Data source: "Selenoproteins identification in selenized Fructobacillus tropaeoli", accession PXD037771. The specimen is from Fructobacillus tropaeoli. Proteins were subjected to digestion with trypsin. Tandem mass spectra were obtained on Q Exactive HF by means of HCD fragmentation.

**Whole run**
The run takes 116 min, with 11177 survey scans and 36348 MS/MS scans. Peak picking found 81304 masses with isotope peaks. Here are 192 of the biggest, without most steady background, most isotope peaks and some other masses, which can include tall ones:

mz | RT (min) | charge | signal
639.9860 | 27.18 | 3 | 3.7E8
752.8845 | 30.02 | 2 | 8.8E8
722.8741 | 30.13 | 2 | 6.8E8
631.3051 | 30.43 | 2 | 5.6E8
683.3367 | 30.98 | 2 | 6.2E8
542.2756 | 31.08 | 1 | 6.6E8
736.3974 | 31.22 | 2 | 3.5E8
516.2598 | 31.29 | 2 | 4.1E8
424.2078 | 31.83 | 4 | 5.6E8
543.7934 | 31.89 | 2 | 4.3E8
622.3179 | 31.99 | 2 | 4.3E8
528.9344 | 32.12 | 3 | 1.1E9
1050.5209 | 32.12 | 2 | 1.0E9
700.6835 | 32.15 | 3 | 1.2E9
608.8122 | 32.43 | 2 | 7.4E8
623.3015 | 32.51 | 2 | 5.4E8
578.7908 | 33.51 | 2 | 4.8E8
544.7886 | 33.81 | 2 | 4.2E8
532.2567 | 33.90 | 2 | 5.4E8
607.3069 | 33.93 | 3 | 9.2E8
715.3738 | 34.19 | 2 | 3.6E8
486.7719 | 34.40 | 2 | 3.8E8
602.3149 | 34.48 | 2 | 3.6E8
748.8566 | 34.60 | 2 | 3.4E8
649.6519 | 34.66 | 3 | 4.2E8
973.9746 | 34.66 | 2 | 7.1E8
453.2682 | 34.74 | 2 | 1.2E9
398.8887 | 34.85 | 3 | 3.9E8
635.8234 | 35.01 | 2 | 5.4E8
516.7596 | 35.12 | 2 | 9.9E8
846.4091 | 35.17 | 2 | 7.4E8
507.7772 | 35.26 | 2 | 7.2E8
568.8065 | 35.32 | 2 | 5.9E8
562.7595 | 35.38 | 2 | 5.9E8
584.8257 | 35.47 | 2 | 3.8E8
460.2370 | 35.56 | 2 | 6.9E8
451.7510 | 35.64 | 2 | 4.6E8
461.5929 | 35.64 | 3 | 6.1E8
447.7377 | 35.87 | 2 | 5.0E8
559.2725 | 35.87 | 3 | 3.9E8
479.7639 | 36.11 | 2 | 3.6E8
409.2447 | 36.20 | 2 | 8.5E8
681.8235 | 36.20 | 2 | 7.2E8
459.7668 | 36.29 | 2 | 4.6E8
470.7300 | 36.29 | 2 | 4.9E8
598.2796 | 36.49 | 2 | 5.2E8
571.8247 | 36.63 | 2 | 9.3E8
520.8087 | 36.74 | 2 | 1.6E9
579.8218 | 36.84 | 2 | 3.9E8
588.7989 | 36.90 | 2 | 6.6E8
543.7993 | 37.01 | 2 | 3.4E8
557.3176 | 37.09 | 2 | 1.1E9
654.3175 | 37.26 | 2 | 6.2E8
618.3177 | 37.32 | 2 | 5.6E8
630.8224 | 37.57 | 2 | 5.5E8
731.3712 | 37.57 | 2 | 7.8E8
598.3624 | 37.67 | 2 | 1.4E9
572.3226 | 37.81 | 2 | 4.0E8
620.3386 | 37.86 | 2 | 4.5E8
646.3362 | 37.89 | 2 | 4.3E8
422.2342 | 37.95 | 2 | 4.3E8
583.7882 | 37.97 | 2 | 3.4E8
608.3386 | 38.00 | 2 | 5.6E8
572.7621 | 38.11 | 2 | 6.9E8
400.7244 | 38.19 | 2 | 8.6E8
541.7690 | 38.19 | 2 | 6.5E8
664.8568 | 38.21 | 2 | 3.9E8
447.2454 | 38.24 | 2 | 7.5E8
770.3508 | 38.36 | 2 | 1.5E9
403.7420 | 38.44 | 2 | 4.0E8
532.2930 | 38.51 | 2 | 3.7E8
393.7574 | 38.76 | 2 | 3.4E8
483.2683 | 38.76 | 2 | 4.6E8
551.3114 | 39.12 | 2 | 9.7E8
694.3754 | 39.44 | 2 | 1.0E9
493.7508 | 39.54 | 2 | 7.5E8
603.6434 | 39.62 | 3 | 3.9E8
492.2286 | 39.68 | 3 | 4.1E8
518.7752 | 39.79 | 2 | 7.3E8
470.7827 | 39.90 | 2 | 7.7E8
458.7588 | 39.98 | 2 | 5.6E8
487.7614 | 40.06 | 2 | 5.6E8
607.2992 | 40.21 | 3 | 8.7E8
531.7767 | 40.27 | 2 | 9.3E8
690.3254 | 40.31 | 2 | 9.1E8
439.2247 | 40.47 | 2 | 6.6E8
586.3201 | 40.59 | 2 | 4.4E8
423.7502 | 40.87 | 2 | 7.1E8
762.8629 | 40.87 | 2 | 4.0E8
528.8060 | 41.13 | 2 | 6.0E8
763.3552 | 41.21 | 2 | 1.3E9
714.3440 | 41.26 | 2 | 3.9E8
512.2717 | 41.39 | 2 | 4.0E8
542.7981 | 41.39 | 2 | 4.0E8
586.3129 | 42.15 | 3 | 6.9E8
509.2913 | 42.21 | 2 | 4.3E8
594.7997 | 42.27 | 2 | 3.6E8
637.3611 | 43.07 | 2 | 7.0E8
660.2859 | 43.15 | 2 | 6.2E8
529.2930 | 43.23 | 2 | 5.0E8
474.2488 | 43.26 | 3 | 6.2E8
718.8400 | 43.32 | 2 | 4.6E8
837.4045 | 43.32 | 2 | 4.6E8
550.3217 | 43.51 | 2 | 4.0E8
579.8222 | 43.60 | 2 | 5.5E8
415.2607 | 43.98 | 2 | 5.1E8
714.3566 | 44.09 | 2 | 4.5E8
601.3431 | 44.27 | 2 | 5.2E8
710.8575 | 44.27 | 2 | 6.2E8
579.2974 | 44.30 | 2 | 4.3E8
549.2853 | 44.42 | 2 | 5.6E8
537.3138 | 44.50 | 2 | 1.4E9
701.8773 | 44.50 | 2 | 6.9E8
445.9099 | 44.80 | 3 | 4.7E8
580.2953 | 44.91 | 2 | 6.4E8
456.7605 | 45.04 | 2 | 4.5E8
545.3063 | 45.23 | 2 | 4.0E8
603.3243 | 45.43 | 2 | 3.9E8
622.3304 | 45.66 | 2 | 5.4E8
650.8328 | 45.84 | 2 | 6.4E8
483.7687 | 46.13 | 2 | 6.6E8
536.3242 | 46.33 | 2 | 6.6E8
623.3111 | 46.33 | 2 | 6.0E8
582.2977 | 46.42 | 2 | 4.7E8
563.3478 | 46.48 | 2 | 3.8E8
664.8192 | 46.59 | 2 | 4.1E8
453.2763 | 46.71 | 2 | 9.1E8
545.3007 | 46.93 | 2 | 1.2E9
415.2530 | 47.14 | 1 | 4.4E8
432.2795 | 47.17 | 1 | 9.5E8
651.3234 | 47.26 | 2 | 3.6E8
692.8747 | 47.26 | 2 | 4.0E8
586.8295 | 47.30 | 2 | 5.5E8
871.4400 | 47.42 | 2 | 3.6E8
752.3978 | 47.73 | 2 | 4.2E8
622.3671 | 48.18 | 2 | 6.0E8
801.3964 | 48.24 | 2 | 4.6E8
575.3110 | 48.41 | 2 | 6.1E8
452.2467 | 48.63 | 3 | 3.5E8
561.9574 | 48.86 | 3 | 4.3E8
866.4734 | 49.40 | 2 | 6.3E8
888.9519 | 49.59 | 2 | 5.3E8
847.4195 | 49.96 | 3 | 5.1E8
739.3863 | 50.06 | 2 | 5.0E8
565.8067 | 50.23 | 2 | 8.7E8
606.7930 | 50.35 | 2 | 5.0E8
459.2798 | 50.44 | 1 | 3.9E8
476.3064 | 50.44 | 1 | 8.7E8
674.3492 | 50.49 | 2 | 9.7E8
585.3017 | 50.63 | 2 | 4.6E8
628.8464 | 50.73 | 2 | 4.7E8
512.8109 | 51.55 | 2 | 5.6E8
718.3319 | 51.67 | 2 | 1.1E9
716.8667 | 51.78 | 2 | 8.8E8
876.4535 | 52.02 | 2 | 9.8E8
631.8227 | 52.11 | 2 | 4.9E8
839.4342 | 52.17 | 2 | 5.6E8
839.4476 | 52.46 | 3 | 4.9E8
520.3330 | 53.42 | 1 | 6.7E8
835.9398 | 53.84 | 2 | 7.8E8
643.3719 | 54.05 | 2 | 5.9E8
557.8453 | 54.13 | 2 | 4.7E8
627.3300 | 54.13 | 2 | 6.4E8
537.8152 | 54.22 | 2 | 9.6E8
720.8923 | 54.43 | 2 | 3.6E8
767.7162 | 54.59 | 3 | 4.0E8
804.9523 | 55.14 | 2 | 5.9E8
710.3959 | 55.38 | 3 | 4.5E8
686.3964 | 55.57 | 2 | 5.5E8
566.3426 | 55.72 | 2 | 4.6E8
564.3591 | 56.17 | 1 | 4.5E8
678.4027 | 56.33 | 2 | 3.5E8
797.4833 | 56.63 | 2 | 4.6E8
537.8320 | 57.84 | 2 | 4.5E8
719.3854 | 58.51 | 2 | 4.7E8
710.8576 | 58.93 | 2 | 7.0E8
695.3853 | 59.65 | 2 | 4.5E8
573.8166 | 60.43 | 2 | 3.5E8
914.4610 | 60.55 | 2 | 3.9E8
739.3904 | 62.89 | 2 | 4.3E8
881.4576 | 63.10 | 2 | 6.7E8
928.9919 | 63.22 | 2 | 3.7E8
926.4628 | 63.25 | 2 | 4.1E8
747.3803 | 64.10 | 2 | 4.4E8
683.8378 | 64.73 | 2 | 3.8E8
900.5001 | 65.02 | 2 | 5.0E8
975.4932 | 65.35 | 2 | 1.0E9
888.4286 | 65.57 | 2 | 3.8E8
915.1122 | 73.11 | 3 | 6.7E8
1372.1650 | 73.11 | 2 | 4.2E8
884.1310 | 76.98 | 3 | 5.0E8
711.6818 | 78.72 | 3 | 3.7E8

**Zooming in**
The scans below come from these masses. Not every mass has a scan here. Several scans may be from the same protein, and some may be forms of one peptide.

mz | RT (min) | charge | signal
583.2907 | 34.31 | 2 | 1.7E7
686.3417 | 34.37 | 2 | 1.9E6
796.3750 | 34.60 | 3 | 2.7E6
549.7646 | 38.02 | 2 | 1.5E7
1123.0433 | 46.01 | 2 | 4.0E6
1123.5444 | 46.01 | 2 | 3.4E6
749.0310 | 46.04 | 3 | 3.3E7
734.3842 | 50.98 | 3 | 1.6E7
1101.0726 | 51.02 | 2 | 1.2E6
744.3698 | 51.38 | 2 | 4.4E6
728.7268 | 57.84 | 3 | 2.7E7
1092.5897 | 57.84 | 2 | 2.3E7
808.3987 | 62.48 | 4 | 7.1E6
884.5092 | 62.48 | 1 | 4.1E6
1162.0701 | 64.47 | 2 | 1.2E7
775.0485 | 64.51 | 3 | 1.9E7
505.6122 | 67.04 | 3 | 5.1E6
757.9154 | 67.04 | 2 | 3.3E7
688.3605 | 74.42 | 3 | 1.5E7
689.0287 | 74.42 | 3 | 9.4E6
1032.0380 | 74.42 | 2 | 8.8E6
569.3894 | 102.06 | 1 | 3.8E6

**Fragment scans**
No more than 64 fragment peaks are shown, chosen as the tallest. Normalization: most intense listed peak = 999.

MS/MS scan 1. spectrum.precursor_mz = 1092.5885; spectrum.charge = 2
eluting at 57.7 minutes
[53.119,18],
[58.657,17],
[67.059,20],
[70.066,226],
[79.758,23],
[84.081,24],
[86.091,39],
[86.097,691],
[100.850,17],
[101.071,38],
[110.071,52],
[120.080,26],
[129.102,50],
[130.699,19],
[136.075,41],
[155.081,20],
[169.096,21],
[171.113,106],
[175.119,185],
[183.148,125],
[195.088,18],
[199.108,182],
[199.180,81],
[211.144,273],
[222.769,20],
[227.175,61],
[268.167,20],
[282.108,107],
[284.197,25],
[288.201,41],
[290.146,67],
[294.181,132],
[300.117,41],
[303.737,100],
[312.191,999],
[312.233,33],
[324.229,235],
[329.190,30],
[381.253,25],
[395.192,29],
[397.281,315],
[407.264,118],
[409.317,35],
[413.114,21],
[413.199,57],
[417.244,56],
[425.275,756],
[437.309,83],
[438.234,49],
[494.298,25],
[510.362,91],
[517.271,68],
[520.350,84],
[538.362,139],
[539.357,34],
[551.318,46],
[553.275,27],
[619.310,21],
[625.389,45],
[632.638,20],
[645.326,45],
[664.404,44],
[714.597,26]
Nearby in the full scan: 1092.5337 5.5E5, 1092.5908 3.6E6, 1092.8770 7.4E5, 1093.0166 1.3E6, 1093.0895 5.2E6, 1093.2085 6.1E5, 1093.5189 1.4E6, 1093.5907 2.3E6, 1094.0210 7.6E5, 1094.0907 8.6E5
Possible sequences:
* TPLIISGPGSGVSPLYQQVDR, 0.90
Peak identities: y1+ at 175.119, y2+ at 290.146, y4+ at 517.271, y5+ at 645.326, b2+ at 199.108, b3+ at 312.191, b4+ at 425.275, b5+ at 538.362, b6+ at 625.389, b3-H2O+ at 294.181, b4-H2O+ at 407.264, b5-H2O+ at 520.350, b7-H2O+ at 664.404, a2+ at 171.113, a3+ at 284.197, a4+ at 397.281, a5+ at 510.362, int. GP at 155.081, int. PL-CO at 183.148, int. LI-CO at 199.180, int. PL at 211.144, int. LI at 227.175, int. PLI at 324.229, int. PLII at 437.309, P immonium at 70.066, L/I immonium at 86.097, Q immonium at 101.071, Y immonium at 136.075

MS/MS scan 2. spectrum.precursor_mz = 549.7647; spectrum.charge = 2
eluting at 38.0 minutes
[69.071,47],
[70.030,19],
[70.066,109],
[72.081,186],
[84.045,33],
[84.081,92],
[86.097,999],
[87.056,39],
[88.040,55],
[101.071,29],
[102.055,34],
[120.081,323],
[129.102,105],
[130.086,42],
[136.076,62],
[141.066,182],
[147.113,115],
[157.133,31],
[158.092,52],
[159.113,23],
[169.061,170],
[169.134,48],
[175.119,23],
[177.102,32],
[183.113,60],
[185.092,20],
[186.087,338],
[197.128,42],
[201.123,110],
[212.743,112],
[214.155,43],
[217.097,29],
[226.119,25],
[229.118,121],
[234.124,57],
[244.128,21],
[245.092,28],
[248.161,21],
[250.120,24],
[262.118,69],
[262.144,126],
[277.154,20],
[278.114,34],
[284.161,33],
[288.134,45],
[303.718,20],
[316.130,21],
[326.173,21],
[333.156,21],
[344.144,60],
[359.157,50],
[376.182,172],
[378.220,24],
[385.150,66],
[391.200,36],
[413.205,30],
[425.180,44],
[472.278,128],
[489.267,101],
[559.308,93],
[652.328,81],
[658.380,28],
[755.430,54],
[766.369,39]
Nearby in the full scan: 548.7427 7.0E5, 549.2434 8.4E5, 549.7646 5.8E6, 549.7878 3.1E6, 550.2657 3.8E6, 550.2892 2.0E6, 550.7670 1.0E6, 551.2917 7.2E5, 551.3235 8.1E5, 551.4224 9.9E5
Possible sequences:
* ANFNYLNDK, 0.99
Peak identities: y1+ at 147.113, y3+ at 376.182, y4+ at 489.267, y5+ at 652.328, y6+ at 766.369, b2+ at 186.087, b3+ at 333.156, y1-H2O+ at 129.102, y1-NH3+ at 130.086, y2-H2O+ at 244.128, y3-NH3+ at 359.157, b2-NH3+ at 169.061, b3-NH3+ at 316.130, a2+ at 158.092, int. NF-CO at 234.124, int. NY-CO at 250.120, int. NF at 262.118, int. YL at 277.154, int. NY at 278.114, int. NYL at 391.200, int. FNY at 425.180, K-NH3 immonium at 84.081, L/I immonium at 86.097, N immonium at 87.056, D immonium at 88.040, F immonium at 120.081, Y immonium at 136.076
Probable second peptide in the scan: IDDPVSPIDK (2+), giving b2+ at 229.118, b3+ at 344.144, y4+ at 472.278, y5+ at 559.308, y6+ at 658.380, y7+ at 755.430

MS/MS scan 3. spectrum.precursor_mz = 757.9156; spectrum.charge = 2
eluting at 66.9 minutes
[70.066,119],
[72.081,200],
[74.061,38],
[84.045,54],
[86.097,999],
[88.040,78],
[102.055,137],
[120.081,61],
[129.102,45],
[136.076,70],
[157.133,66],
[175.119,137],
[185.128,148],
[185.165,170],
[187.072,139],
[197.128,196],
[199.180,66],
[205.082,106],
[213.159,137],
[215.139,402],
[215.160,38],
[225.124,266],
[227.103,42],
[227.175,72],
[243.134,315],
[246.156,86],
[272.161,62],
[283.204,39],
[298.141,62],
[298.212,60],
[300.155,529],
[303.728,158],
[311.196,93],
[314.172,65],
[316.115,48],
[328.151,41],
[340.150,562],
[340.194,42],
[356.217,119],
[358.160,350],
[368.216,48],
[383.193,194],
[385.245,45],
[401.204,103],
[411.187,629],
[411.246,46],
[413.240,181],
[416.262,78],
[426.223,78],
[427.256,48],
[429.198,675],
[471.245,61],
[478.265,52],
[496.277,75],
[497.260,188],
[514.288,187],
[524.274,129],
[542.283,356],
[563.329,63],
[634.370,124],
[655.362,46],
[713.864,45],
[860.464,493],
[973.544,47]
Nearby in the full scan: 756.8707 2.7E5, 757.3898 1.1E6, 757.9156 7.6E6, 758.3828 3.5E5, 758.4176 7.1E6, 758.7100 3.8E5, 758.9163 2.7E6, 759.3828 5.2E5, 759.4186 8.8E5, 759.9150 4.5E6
Possible sequences:
* ELDALLPEAFAVAR, 0.99
Peak identities: y1+ at 175.119, y2+ at 246.156, y4+ at 416.262, y5+ at 563.329, y6+ at 634.370, y8+ at 860.464, y9+ at 973.544, b2+ at 243.134, b3+ at 358.160, b4+ at 429.198, b5+ at 542.283, b6+ at 655.362, b2-H2O+ at 225.124, b3-H2O+ at 340.150, b4-H2O+ at 411.187, b5-H2O+ at 524.274, a1+ at 102.055, a2+ at 215.139, a4+ at 401.204, a5+ at 514.288, int. AL-CO at 157.133, int. AL at 185.128, int. DA at 187.072, int. LL-CO at 199.180, int. PE at 227.103, int. LL at 227.175, int. PEA at 298.141, int. ALL at 298.212, int. LDA at 300.155, int. LDAL at 413.240, P immonium at 70.066, V immonium at 72.081, E-H2O immonium at 84.045, L/I immonium at 86.097, D immonium at 88.040, F immonium at 120.081

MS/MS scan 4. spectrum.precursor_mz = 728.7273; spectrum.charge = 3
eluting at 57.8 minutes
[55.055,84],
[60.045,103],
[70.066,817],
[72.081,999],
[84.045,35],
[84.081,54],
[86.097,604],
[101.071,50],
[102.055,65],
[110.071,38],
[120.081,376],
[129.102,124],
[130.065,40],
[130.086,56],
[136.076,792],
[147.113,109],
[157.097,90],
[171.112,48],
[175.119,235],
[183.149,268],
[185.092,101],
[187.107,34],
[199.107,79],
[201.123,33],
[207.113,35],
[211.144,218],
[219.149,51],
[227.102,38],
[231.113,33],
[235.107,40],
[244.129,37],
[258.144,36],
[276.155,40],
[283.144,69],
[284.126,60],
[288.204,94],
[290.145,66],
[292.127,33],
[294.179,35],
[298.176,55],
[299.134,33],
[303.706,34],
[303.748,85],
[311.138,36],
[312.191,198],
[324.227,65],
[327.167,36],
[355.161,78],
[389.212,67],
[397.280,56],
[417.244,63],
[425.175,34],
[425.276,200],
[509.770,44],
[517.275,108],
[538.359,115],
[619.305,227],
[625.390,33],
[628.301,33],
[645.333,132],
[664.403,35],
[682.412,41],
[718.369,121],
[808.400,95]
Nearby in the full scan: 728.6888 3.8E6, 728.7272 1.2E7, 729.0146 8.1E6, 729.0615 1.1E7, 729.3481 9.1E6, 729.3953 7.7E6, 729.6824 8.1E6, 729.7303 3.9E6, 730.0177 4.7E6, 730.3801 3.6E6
Same neutral mass as scan 1, at another charge and at about the same time. Recurring here: that scan's b3+, b4+, b5+, b6+, y1+, y2+, y4+ and y5+.
Possible sequences:
* TPLIISGPGSGVSPLYQQVDR, 0.99
Peak identities: y1+ at 175.119, y2+ at 290.145, y3+ at 389.212, y4+ at 517.275, y5+ at 645.333, y6+ at 808.400, y8++ at 509.770, b2+ at 199.107, b3+ at 312.191, b4+ at 425.276, b5+ at 538.359, b6+ at 625.390, b7+ at 682.412, y5-NH3+ at 628.301, b3-H2O+ at 294.179, b7-H2O+ at 664.403, a2+ at 171.112, a4+ at 397.280, int. GV-CO at 129.102, int. GV at 157.097, int. PL-CO at 183.149, int. SP at 185.092, int. VS at 187.107, int. IS at 201.123, int. PL at 211.144, int. SGV at 244.129, int. ISG at 258.144, int. YQ at 292.127, int. SPL at 298.176, int. SGPG at 299.134, int. PLI at 324.227, S immonium at 60.045, P immonium at 70.066, V immonium at 72.081, Q-NH3 immonium at 84.045, L/I immonium at 86.097, Q immonium at 101.071, Y immonium at 136.076

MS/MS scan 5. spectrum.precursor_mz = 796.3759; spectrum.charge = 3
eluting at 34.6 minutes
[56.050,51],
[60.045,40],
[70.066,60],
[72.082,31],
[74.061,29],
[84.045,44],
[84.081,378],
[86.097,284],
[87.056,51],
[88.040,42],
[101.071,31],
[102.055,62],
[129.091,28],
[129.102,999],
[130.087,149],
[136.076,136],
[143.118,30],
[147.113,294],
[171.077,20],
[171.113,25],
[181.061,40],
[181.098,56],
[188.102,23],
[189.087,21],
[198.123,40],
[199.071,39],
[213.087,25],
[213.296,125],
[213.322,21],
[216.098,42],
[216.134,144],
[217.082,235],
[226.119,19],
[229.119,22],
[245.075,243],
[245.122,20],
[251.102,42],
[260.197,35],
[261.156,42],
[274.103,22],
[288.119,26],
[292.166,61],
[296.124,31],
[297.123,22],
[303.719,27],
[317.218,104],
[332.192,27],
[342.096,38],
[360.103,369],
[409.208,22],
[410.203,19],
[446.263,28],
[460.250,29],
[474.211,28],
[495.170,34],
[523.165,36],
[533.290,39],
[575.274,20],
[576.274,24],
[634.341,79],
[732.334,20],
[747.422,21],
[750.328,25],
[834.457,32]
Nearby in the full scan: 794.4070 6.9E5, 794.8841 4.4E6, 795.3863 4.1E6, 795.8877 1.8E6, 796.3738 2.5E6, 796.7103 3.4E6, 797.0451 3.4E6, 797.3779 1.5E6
Possible sequences:
* DEDYKVDEESKNTSLTSEGIK, 0.99
Peak identities: y1+ at 147.113, y1++ at 74.061, y2+ at 260.197, y3+ at 317.218, y4+ at 446.263, y5+ at 533.290, y6+ at 634.341, y7+ at 747.422, y8+ at 834.457, b2+ at 245.075, b3+ at 360.103, b4+ at 523.165, b6+ at 750.328, y1-H2O+ at 129.102, y1-NH3+ at 130.087, b3-H2O+ at 342.096, b6-H2O+ at 732.334, a1+ at 88.040, a2+ at 217.082, a4+ at 495.170, int. GI-CO at 143.118, int. TS-H2O at 171.077, int. GI at 171.113, int. NT-CO at 188.102, int. TS at 189.087, int. SK-H2O at 198.123, int. NT at 216.098, int. SK at 216.134, int. SEG at 274.103, int. YK at 292.166, S immonium at 60.045, V immonium at 72.082, E-H2O immonium at 84.045, K-NH3 immonium at 84.081, L/I immonium at 86.097, N immonium at 87.056, E immonium at 102.055, Y immonium at 136.076

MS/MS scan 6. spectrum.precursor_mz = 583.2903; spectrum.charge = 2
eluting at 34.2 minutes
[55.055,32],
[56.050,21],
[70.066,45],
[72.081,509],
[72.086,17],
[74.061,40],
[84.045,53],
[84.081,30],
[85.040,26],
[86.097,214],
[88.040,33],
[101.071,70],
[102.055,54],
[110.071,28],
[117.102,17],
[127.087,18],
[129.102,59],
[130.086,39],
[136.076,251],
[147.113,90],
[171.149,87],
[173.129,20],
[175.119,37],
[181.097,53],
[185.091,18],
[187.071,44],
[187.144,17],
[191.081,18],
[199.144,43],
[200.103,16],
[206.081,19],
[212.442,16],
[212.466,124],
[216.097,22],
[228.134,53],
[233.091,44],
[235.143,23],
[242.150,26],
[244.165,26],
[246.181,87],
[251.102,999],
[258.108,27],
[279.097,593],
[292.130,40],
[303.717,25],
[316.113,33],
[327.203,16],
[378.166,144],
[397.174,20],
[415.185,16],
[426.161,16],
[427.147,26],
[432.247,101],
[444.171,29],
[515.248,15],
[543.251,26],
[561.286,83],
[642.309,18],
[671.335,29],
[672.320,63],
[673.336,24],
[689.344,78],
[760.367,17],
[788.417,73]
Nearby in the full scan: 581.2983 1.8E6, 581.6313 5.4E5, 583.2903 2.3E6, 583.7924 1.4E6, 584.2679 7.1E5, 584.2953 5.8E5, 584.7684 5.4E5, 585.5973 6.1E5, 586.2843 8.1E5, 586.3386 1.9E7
Possible sequences:
* DYVVQEGEVK, 0.99
Peak identities: y1+ at 147.113, y2+ at 246.181, y4+ at 432.247, y5+ at 561.286, y6+ at 689.344, y7+ at 788.417, b2+ at 279.097, b3+ at 378.166, y1-H2O+ at 129.102, y1-NH3+ at 130.086, y6-H2O+ at 671.335, y6-NH3+ at 672.320, a1+ at 88.040, a2+ at 251.102, int. VV-CO at 171.149, int. EG at 187.071, int. VV at 199.144, int. VQ at 228.134, int. QE at 258.108, int. EGE at 316.113, int. VVQ at 327.203, int. EGEV at 415.185, int. QEGE at 444.171, V immonium at 72.081, E-H2O immonium at 84.045, K-NH3 immonium at 84.081, Q immonium at 101.071, E immonium at 102.055, Y immonium at 136.076

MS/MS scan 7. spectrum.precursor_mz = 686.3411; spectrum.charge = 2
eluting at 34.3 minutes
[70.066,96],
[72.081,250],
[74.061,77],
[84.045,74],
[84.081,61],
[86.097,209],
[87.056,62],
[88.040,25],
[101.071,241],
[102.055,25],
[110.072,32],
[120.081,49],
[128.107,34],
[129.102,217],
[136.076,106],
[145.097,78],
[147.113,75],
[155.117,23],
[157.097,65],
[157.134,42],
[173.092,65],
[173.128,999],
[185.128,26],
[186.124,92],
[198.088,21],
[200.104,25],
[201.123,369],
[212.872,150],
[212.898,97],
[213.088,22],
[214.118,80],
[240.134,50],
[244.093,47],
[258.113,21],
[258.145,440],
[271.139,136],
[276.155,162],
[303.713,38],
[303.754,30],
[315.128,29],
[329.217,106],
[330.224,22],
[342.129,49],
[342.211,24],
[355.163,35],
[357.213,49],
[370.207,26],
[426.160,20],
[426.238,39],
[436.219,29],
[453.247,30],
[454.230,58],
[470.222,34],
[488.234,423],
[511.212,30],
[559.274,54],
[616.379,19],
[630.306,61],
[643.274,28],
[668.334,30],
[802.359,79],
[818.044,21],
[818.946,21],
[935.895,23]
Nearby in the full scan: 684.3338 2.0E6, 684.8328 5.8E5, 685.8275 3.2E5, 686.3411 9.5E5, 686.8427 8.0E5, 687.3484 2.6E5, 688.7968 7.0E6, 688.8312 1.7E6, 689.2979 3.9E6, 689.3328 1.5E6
Possible sequences:
* TVGVNVGDAAPDEK, 0.99
Peak identities: y1+ at 147.113, y2+ at 276.155, y4+ at 488.234, y5+ at 559.274, y6+ at 630.306, y8+ at 802.359, b2+ at 201.123, b3+ at 258.145, b4+ at 357.213, y1-H2O+ at 129.102, y4-H2O+ at 470.222, b3-H2O+ at 240.134, b5-H2O+ at 453.247, b5-NH3+ at 454.230, a1+ at 74.061, a2+ at 173.128, a4+ at 329.217, int. VG at 157.097, int. VN-CO at 186.124, int. PD at 213.088, int. VN at 214.118, int. GDA at 244.093, int. GVN at 271.139, int. GDAA at 315.128, int. PDE at 342.129, int. DAAP at 355.163, int. VGVN at 370.207, P immonium at 70.066, V immonium at 72.081, E-H2O immonium at 84.045, K-NH3 immonium at 84.081, N immonium at 87.056, D immonium at 88.040, E immonium at 102.055

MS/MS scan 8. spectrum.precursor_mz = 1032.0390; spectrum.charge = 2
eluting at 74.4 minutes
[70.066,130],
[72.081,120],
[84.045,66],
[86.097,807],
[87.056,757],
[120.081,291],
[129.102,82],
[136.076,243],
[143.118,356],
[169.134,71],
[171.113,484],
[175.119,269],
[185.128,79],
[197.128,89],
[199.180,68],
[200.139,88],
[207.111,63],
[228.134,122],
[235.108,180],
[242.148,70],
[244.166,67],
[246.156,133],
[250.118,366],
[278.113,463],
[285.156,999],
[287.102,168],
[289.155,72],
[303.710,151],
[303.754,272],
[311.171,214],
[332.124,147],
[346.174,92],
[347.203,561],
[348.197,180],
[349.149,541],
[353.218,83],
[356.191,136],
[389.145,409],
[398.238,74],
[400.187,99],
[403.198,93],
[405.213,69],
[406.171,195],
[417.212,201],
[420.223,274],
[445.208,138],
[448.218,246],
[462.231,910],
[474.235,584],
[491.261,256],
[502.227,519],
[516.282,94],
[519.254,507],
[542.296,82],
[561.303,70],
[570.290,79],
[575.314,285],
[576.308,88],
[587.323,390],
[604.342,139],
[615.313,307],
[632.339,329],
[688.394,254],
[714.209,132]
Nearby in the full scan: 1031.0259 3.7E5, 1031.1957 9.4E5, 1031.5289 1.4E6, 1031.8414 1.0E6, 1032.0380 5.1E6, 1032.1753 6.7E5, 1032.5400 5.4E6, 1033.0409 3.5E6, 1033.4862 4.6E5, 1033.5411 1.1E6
Possible sequences:
* GLNYALIDEADSILIDTAR, 0.99
Peak identities: y1+ at 175.119, y2+ at 246.156, y3+ at 347.203, y4+ at 462.231, y5+ at 575.314, y6+ at 688.394, b2+ at 171.113, b3+ at 285.156, b4+ at 448.218, b5+ at 519.254, b6+ at 632.339, y4-NH3+ at 445.208, b5-NH3+ at 502.227, b6-NH3+ at 615.313, a2+ at 143.118, a4+ at 420.223, a5+ at 491.261, a6+ at 604.342, int. AL at 185.128, int. LN-CO at 200.139, int. YA-CO at 207.111, int. LN at 228.134, int. YA at 235.108, int. NY-CO at 250.118, int. NY at 278.113, int. NYA at 349.149, E-H2O immonium at 84.045, L/I immonium at 86.097, N immonium at 87.056, Y immonium at 136.076

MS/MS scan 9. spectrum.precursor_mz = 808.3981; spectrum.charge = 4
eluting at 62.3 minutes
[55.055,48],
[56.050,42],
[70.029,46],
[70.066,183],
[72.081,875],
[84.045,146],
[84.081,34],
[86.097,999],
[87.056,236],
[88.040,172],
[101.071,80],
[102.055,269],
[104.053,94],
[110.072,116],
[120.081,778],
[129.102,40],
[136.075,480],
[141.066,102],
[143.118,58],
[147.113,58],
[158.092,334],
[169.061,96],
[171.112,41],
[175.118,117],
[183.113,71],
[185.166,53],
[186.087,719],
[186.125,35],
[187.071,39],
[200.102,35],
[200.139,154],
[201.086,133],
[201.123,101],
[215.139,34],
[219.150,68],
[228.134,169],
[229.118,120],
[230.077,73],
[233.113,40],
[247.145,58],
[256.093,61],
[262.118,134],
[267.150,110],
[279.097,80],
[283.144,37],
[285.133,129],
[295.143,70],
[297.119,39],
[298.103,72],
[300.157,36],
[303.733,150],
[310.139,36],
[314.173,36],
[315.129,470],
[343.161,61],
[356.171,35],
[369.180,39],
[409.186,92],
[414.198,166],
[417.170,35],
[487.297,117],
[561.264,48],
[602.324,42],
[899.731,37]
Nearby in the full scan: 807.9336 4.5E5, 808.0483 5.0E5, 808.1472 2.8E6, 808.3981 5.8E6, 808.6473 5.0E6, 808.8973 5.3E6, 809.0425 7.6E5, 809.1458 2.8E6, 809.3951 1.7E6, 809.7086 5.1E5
Possible sequences:
* NAEVFFNLDNLYDAQNTALTHHVDQALR at M+1, 0.85
Peak identities: y1+ at 175.118, y4+ at 487.297, y5+ at 602.324, b2+ at 186.087, b3+ at 315.129, b4+ at 414.198, b5+ at 561.264, b2-NH3+ at 169.061, b3-H2O+ at 297.119, b3-NH3+ at 298.103, a1+ at 87.056, a2+ at 158.092, int. DA at 187.071, int. AQ at 200.102, int. NL-CO at 200.139, int. AE at 201.086, int. EV-CO at 201.123, int. LT at 215.139, int. VF-CO at 219.150, int. NL at 228.134, int. EV at 229.118, int. DN at 230.077, int. VF at 247.145, int. FN at 262.118, int. FF-CO at 267.150, int. YD at 279.097, int. FF at 295.143, int. AEV at 300.157, int. NLD at 343.161, int. FFN at 409.186, V immonium at 72.081, E-H2O immonium at 84.045, L/I immonium at 86.097, D immonium at 88.040, Q immonium at 101.071, E immonium at 102.055, H immonium at 110.072, F immonium at 120.081, Y immonium at 136.075

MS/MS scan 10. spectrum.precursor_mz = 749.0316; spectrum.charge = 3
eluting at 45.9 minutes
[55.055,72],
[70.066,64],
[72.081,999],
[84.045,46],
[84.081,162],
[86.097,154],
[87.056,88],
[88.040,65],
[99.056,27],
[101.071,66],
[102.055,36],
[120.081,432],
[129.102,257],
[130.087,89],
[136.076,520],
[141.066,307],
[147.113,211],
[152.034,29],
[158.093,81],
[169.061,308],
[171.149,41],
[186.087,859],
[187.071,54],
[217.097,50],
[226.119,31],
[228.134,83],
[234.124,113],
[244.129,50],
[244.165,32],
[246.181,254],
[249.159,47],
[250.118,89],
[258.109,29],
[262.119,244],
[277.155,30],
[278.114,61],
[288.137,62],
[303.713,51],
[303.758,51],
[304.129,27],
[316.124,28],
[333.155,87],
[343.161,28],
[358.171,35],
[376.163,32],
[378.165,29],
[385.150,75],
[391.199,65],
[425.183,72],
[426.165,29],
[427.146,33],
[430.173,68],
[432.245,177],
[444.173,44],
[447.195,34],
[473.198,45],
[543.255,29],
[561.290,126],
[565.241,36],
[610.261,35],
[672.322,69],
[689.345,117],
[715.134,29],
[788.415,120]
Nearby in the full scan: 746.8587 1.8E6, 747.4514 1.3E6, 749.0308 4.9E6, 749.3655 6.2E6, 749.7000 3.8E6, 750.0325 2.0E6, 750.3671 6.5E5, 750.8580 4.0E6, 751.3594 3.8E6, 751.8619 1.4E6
Compared with scan 6, the neutral mass is about 1079.51 Da heavier. The peaks in common include that scan's y1+, y2+, y4+, y5+, y6+ and y7+.
Possible sequences:
* ANFNYLNDKDYVVQEGEVK, 0.99
Peak identities: y1+ at 147.113, y2+ at 246.181, y4+ at 432.245, y5+ at 561.290, y6+ at 689.345, y7+ at 788.415, b2+ at 186.087, b3+ at 333.155, b4+ at 447.195, b5+ at 610.261, y1-H2O+ at 129.102, y1-NH3+ at 130.087, y6-NH3+ at 672.322, b2-NH3+ at 169.061, b4-NH3+ at 430.173, a2+ at 158.093, int. EG at 187.071, int. LN at 228.134, int. NF-CO at 234.124, int. DK at 244.129, int. YL-CO at 249.159, int. NY-CO at 250.118, int. QE at 258.109, int. NF at 262.119, int. YL at 277.155, int. NY at 278.114, int. LND at 343.161, int. NDK at 358.171, int. NFN at 376.163, int. DYV at 378.165, int. NYL at 391.199, int. FNY at 425.183, int. QEGE at 444.173, int. NDKD at 473.198, V immonium at 72.081, E-H2O immonium at 84.045, K-NH3 immonium at 84.081, L/I immonium at 86.097, N immonium at 87.056, D immonium at 88.040, Q immonium at 101.071, E immonium at 102.055, F immonium at 120.081, Y immonium at 136.076

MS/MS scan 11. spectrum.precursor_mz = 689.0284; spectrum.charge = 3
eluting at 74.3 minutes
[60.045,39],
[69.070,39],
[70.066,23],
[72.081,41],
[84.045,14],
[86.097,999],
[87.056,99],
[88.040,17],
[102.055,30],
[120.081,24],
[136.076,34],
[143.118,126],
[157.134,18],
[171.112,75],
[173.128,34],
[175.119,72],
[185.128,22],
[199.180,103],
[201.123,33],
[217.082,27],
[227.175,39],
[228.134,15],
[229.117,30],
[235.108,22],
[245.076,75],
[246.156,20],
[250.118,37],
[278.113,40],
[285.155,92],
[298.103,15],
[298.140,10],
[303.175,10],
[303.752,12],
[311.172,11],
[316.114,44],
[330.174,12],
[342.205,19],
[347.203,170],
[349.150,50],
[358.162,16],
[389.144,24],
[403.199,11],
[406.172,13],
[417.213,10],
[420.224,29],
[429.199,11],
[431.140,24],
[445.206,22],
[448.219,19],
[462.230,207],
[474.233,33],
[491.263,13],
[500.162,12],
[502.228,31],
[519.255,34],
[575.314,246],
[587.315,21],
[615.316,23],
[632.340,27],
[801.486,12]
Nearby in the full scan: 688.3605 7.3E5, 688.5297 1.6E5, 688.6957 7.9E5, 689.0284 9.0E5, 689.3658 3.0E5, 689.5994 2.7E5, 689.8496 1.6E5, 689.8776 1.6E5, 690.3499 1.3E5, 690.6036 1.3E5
Possible sequences:
* GLNYALIDEADSILIDTAR at M+2, 0.99
Peak identities: y1+ at 175.119, y2+ at 246.156, y3+ at 347.203, y4+ at 462.230, y5+ at 575.314, y7+ at 801.486, b2+ at 171.112, b3+ at 285.155, b4+ at 448.219, b5+ at 519.255, b6+ at 632.340, y3-NH3+ at 330.174, y4-NH3+ at 445.206, b5-NH3+ at 502.228, b6-NH3+ at 615.316, a2+ at 143.118, a4+ at 420.224, a5+ at 491.263, int. AL-CO at 157.134, int. SI-CO at 173.128, int. AL at 185.128, int. LI-CO at 199.180, int. SI at 201.123, int. DT at 217.082, int. LI at 227.175, int. LN at 228.134, int. ID at 229.117, int. YA at 235.108, int. DE at 245.076, int. NY-CO at 250.118, int. NY at 278.113, int. DEA-H2O at 298.103, int. DEA at 316.114, int. LID at 342.205, int. NYA at 349.150, int. IDE at 358.162, int. IDEA at 429.199, int. DEAD at 431.140, S immonium at 60.045, E-H2O immonium at 84.045, L/I immonium at 86.097, N immonium at 87.056, D immonium at 88.040, E immonium at 102.055, Y immonium at 136.076

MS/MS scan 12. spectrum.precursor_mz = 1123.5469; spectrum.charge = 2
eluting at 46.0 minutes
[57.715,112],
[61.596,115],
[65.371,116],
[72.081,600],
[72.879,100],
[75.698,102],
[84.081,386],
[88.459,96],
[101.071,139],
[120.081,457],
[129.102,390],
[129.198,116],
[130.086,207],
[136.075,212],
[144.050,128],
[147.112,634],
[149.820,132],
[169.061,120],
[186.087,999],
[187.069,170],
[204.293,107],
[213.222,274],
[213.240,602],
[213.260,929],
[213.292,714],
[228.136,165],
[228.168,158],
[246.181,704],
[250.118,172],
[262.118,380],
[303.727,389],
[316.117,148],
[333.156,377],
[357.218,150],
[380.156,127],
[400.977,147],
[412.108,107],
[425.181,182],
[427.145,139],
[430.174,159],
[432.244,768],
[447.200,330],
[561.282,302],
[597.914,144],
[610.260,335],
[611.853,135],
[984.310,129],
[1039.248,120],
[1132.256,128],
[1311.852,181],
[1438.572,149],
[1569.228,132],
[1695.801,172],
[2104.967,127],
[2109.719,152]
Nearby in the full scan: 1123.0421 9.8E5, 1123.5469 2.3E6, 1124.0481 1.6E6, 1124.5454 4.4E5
Possible sequences:
* ANFNYLNDKDYVVQEGEVK at M+1, 0.90
Peak identities: y1+ at 147.112, y2+ at 246.181, y4+ at 432.244, y5+ at 561.282, b2+ at 186.087, b3+ at 333.156, b4+ at 447.200, b5+ at 610.260, y1-H2O+ at 129.102, y1-NH3+ at 130.086, y2-H2O+ at 228.168, y3-H2O+ at 357.218, b2-NH3+ at 169.061, b4-NH3+ at 430.174, int. EG at 187.069, int. LN at 228.136, int. NF at 262.118, int. FNY at 425.181, V immonium at 72.081, K-NH3 immonium at 84.081, Q immonium at 101.071, F immonium at 120.081, Y immonium at 136.075

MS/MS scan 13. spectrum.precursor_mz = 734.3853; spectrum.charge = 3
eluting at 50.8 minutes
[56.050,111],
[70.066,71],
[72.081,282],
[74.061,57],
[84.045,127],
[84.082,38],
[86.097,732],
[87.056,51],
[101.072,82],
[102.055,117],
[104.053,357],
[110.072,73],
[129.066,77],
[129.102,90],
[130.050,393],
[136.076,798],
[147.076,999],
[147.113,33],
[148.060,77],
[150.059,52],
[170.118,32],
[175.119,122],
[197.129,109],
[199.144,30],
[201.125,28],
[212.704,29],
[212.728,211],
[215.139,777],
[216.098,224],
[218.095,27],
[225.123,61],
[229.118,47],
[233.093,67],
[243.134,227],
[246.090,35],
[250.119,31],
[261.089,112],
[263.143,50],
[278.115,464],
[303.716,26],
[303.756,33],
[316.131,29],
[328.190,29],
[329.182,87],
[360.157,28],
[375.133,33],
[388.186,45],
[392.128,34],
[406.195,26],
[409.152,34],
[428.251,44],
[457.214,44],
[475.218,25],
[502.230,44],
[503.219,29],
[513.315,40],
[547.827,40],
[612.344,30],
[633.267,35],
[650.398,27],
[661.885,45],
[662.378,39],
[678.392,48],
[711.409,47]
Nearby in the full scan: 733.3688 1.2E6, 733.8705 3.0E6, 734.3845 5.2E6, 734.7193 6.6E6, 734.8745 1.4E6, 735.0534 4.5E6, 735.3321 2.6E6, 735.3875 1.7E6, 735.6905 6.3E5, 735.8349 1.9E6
Possible sequences:
* EIYNMEVVEIPTNRPIQR, 0.90
Peak identities: y1+ at 175.119, y4+ at 513.315, y9++ at 547.827, y10++ at 612.344, y11++ at 661.885, y12++ at 711.409, b2+ at 243.134, b3+ at 406.195, b2-H2O+ at 225.123, b3-H2O+ at 388.186, b4-H2O+ at 502.230, b4-NH3+ at 503.219, b5-H2O+ at 633.267, a1+ at 102.055, a2+ at 215.139, int. VV at 199.144, int. EV-CO at 201.125, int. TN at 216.098, int. NM-CO at 218.095, int. EV at 229.118, int. ME-CO at 233.093, int. NM at 246.090, int. YN-CO at 250.119, int. ME at 261.089, int. YN at 278.115, int. MEV at 360.157, int. NME at 375.133, int. YNM at 409.152, P immonium at 70.066, V immonium at 72.081, T immonium at 74.061, E-H2O immonium at 84.045, L/I immonium at 86.097, N immonium at 87.056, Q immonium at 101.072, M immonium at 104.053, Y immonium at 136.076

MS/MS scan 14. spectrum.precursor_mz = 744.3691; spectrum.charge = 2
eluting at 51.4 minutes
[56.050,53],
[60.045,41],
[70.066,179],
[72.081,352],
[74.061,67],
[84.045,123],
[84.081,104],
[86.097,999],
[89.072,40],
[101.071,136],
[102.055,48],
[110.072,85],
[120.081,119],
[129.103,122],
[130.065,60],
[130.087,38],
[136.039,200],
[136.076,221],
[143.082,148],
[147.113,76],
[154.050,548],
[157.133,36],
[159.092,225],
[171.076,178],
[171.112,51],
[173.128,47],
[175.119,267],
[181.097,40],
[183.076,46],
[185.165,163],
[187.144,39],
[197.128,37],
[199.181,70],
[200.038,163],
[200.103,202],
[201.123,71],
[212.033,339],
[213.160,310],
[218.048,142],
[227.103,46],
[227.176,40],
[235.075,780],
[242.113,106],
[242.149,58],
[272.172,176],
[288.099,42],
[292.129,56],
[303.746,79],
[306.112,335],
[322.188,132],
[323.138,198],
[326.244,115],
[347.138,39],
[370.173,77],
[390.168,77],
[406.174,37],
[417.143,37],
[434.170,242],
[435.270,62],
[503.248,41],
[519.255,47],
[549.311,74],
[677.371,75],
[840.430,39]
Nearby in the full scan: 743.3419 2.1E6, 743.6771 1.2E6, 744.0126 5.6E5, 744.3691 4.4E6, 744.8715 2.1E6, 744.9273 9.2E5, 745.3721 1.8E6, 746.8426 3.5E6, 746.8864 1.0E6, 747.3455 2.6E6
Possible sequences:
* SM[Oxidation]AQITYQNLFR, 0.99
Peak identities: y1+ at 175.119, y2+ at 322.188, y3+ at 435.270, y4+ at 549.311, y5+ at 677.371, y6+ at 840.430, b2+ at 235.075, b3+ at 306.112, b4+ at 434.170, b2-CH4SO+ at 171.076, b3-CH4SO+ at 242.113, b3-H2O+ at 288.099, b4-CH4SO+ at 370.173, b4-NH3+ at 417.143, a1+ at 60.045, a4+ at 406.174, int. M[Oxidation]AQ at 347.138, int. YQNL at 519.255, T immonium at 74.061, Q-NH3 immonium at 84.045, L/I immonium at 86.097, Q immonium at 101.071, F immonium at 120.081, Y immonium at 136.076

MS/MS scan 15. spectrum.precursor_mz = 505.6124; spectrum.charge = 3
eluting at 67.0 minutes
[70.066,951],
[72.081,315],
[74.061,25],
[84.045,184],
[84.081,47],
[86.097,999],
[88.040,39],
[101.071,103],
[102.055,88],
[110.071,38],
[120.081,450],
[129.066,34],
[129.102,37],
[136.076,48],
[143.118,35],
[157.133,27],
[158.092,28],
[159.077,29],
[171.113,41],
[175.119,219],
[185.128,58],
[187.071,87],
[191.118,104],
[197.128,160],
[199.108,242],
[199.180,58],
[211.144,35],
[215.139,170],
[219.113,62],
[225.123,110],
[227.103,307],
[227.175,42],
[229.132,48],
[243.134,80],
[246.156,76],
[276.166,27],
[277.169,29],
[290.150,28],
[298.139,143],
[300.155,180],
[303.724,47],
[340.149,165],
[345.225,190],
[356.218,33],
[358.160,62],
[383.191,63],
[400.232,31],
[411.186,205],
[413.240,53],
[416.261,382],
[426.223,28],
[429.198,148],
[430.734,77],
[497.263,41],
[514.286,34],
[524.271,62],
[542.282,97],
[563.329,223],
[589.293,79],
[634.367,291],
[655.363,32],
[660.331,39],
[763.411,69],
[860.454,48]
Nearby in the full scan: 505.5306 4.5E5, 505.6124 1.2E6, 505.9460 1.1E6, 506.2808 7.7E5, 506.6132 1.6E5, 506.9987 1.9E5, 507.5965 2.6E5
The same neutral mass as scan 3, in a different charge state and at about the same time. Shared peaks include scan 3's b5+, b6+, y1+, y2+, y4+, y5+, y6+ and y8+.
Possible sequences:
* ELDALLPEAFAVAR, 0.99
Peak identities: y1+ at 175.119, y2+ at 246.156, y3+ at 345.225, y4+ at 416.261, y5+ at 563.329, y6+ at 634.367, y7+ at 763.411, y8+ at 860.454, y8++ at 430.734, b2+ at 243.134, b3+ at 358.160, b4+ at 429.198, b5+ at 542.282, b6+ at 655.363, y1-NH3+ at 158.092, y2-NH3+ at 229.132, b2-H2O+ at 225.123, b3-H2O+ at 340.149, b4-H2O+ at 411.186, b5-H2O+ at 524.271, a1+ at 102.055, a2+ at 215.139, a5+ at 514.286, int. AV-CO at 143.118, int. AL-CO at 157.133, int. DA-CO at 159.077, int. AV at 171.113, int. AL at 185.128, int. DA at 187.071, int. AF-CO at 191.118, int. PE-CO at 199.108, int. LL-CO at 199.180, int. LP at 211.144, int. AF at 219.113, int. PE at 227.103, int. LL at 227.175, int. AFA at 290.150, int. PEA at 298.139, int. LDA at 300.155, int. LDAL at 413.240, P immonium at 70.066, V immonium at 72.081, E-H2O immonium at 84.045, L/I immonium at 86.097, D immonium at 88.040, F immonium at 120.081

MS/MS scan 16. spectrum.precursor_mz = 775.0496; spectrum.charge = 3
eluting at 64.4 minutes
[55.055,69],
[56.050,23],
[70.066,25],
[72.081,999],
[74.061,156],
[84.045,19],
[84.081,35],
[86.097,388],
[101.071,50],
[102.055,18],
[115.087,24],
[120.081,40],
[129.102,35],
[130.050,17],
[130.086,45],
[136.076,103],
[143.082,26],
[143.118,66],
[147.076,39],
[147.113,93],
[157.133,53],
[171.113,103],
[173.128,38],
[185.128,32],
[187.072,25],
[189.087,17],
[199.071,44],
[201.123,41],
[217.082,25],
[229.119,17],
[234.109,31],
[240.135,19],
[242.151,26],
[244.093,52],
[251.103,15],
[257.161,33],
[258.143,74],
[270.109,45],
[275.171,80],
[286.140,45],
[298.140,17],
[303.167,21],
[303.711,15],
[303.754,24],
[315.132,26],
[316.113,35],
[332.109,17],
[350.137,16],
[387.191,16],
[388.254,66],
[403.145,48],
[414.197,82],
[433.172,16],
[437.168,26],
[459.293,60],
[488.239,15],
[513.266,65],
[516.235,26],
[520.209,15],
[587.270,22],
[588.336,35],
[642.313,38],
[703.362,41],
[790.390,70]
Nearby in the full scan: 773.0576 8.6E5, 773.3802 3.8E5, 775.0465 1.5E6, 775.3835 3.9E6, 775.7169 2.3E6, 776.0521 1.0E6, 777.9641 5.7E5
Possible sequences:
* VADQVESYADTVAALSDEALQK, 0.99
Peak identities: y1+ at 147.113, y1++ at 74.061, y2+ at 275.171, y3+ at 388.254, y4+ at 459.293, y5+ at 588.336, y6+ at 703.362, y7+ at 790.390, b2+ at 171.113, b3+ at 286.140, b4+ at 414.197, b5+ at 513.266, b6+ at 642.313, y1-H2O+ at 129.102, y1-NH3+ at 130.086, y2-H2O+ at 257.161, y7-NH3++ at 387.191, a2+ at 143.118, a3+ at 258.143, int. AA-CO at 115.087, int. AA at 143.082, int. AL-CO at 157.133, int. TV-CO at 173.128, int. AL at 185.128, int. AD at 187.072, int. ES-CO at 189.087, int. ES-H2O at 199.071, int. TV at 201.123, int. ES at 217.082, int. VE at 229.119, int. LQ at 242.151, int. DQ at 244.093, int. SY at 251.103, int. ADQ at 315.132, int. DEA at 316.113, int. SDE at 332.109, int. YAD at 350.137, int. SDEA at 403.145, int. SYAD at 437.168, V immonium at 72.081, E-H2O immonium at 84.045, K-NH3 immonium at 84.081, L/I immonium at 86.097, Q immonium at 101.071, E immonium at 102.055, Y immonium at 136.076

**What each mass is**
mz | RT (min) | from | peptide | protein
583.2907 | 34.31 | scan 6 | DYVVQEGEVK | secA
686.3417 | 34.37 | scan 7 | TVGVNVGDAAPDEK | secA
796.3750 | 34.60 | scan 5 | DEDYKVDEESKNTSLTSEGIK | secA
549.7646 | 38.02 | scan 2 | ANFNYLNDK | secA
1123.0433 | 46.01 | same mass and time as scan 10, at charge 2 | ANFNYLNDKDYVVQEGEVK | secA
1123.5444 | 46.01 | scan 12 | ANFNYLNDKDYVVQEGEVK at M+1 | secA
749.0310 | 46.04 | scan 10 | ANFNYLNDKDYVVQEGEVK | secA
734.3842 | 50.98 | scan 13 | EIYNMEVVEIPTNRPIQR | secA
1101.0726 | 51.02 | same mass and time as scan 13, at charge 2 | EIYNMEVVEIPTNRPIQR | secA
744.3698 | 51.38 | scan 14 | SM[Oxidation]AQITYQNLFR | secA
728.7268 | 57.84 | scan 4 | TPLIISGPGSGVSPLYQQVDR | secA
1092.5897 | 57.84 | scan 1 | TPLIISGPGSGVSPLYQQVDR | secA
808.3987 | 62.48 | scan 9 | NAEVFFNLDNLYDAQNTALTHHVDQALR at M+1 | secA
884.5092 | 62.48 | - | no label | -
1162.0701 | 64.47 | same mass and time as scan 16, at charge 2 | VADQVESYADTVAALSDEALQK | secA
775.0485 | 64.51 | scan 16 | VADQVESYADTVAALSDEALQK | secA
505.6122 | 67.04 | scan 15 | ELDALLPEAFAVAR | secA
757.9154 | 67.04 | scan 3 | ELDALLPEAFAVAR | secA
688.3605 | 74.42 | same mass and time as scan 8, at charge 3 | GLNYALIDEADSILIDTAR | secA
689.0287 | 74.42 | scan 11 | GLNYALIDEADSILIDTAR at M+2 | secA
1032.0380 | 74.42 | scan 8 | GLNYALIDEADSILIDTAR | secA
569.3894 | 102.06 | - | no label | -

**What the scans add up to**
- Scans 1, 2, 3, 4, 5, 6, 7, 8, 9, 10, 11, 12, 13, 14, 15 and 16: 12 peptides of Protein translocase subunit SecA (secA, A0ABM9MYS3). These scans cover residues 36-57, 86-99, 180-193, 230-269, 277-344, 381-392 and 413-430 of its 817 residues.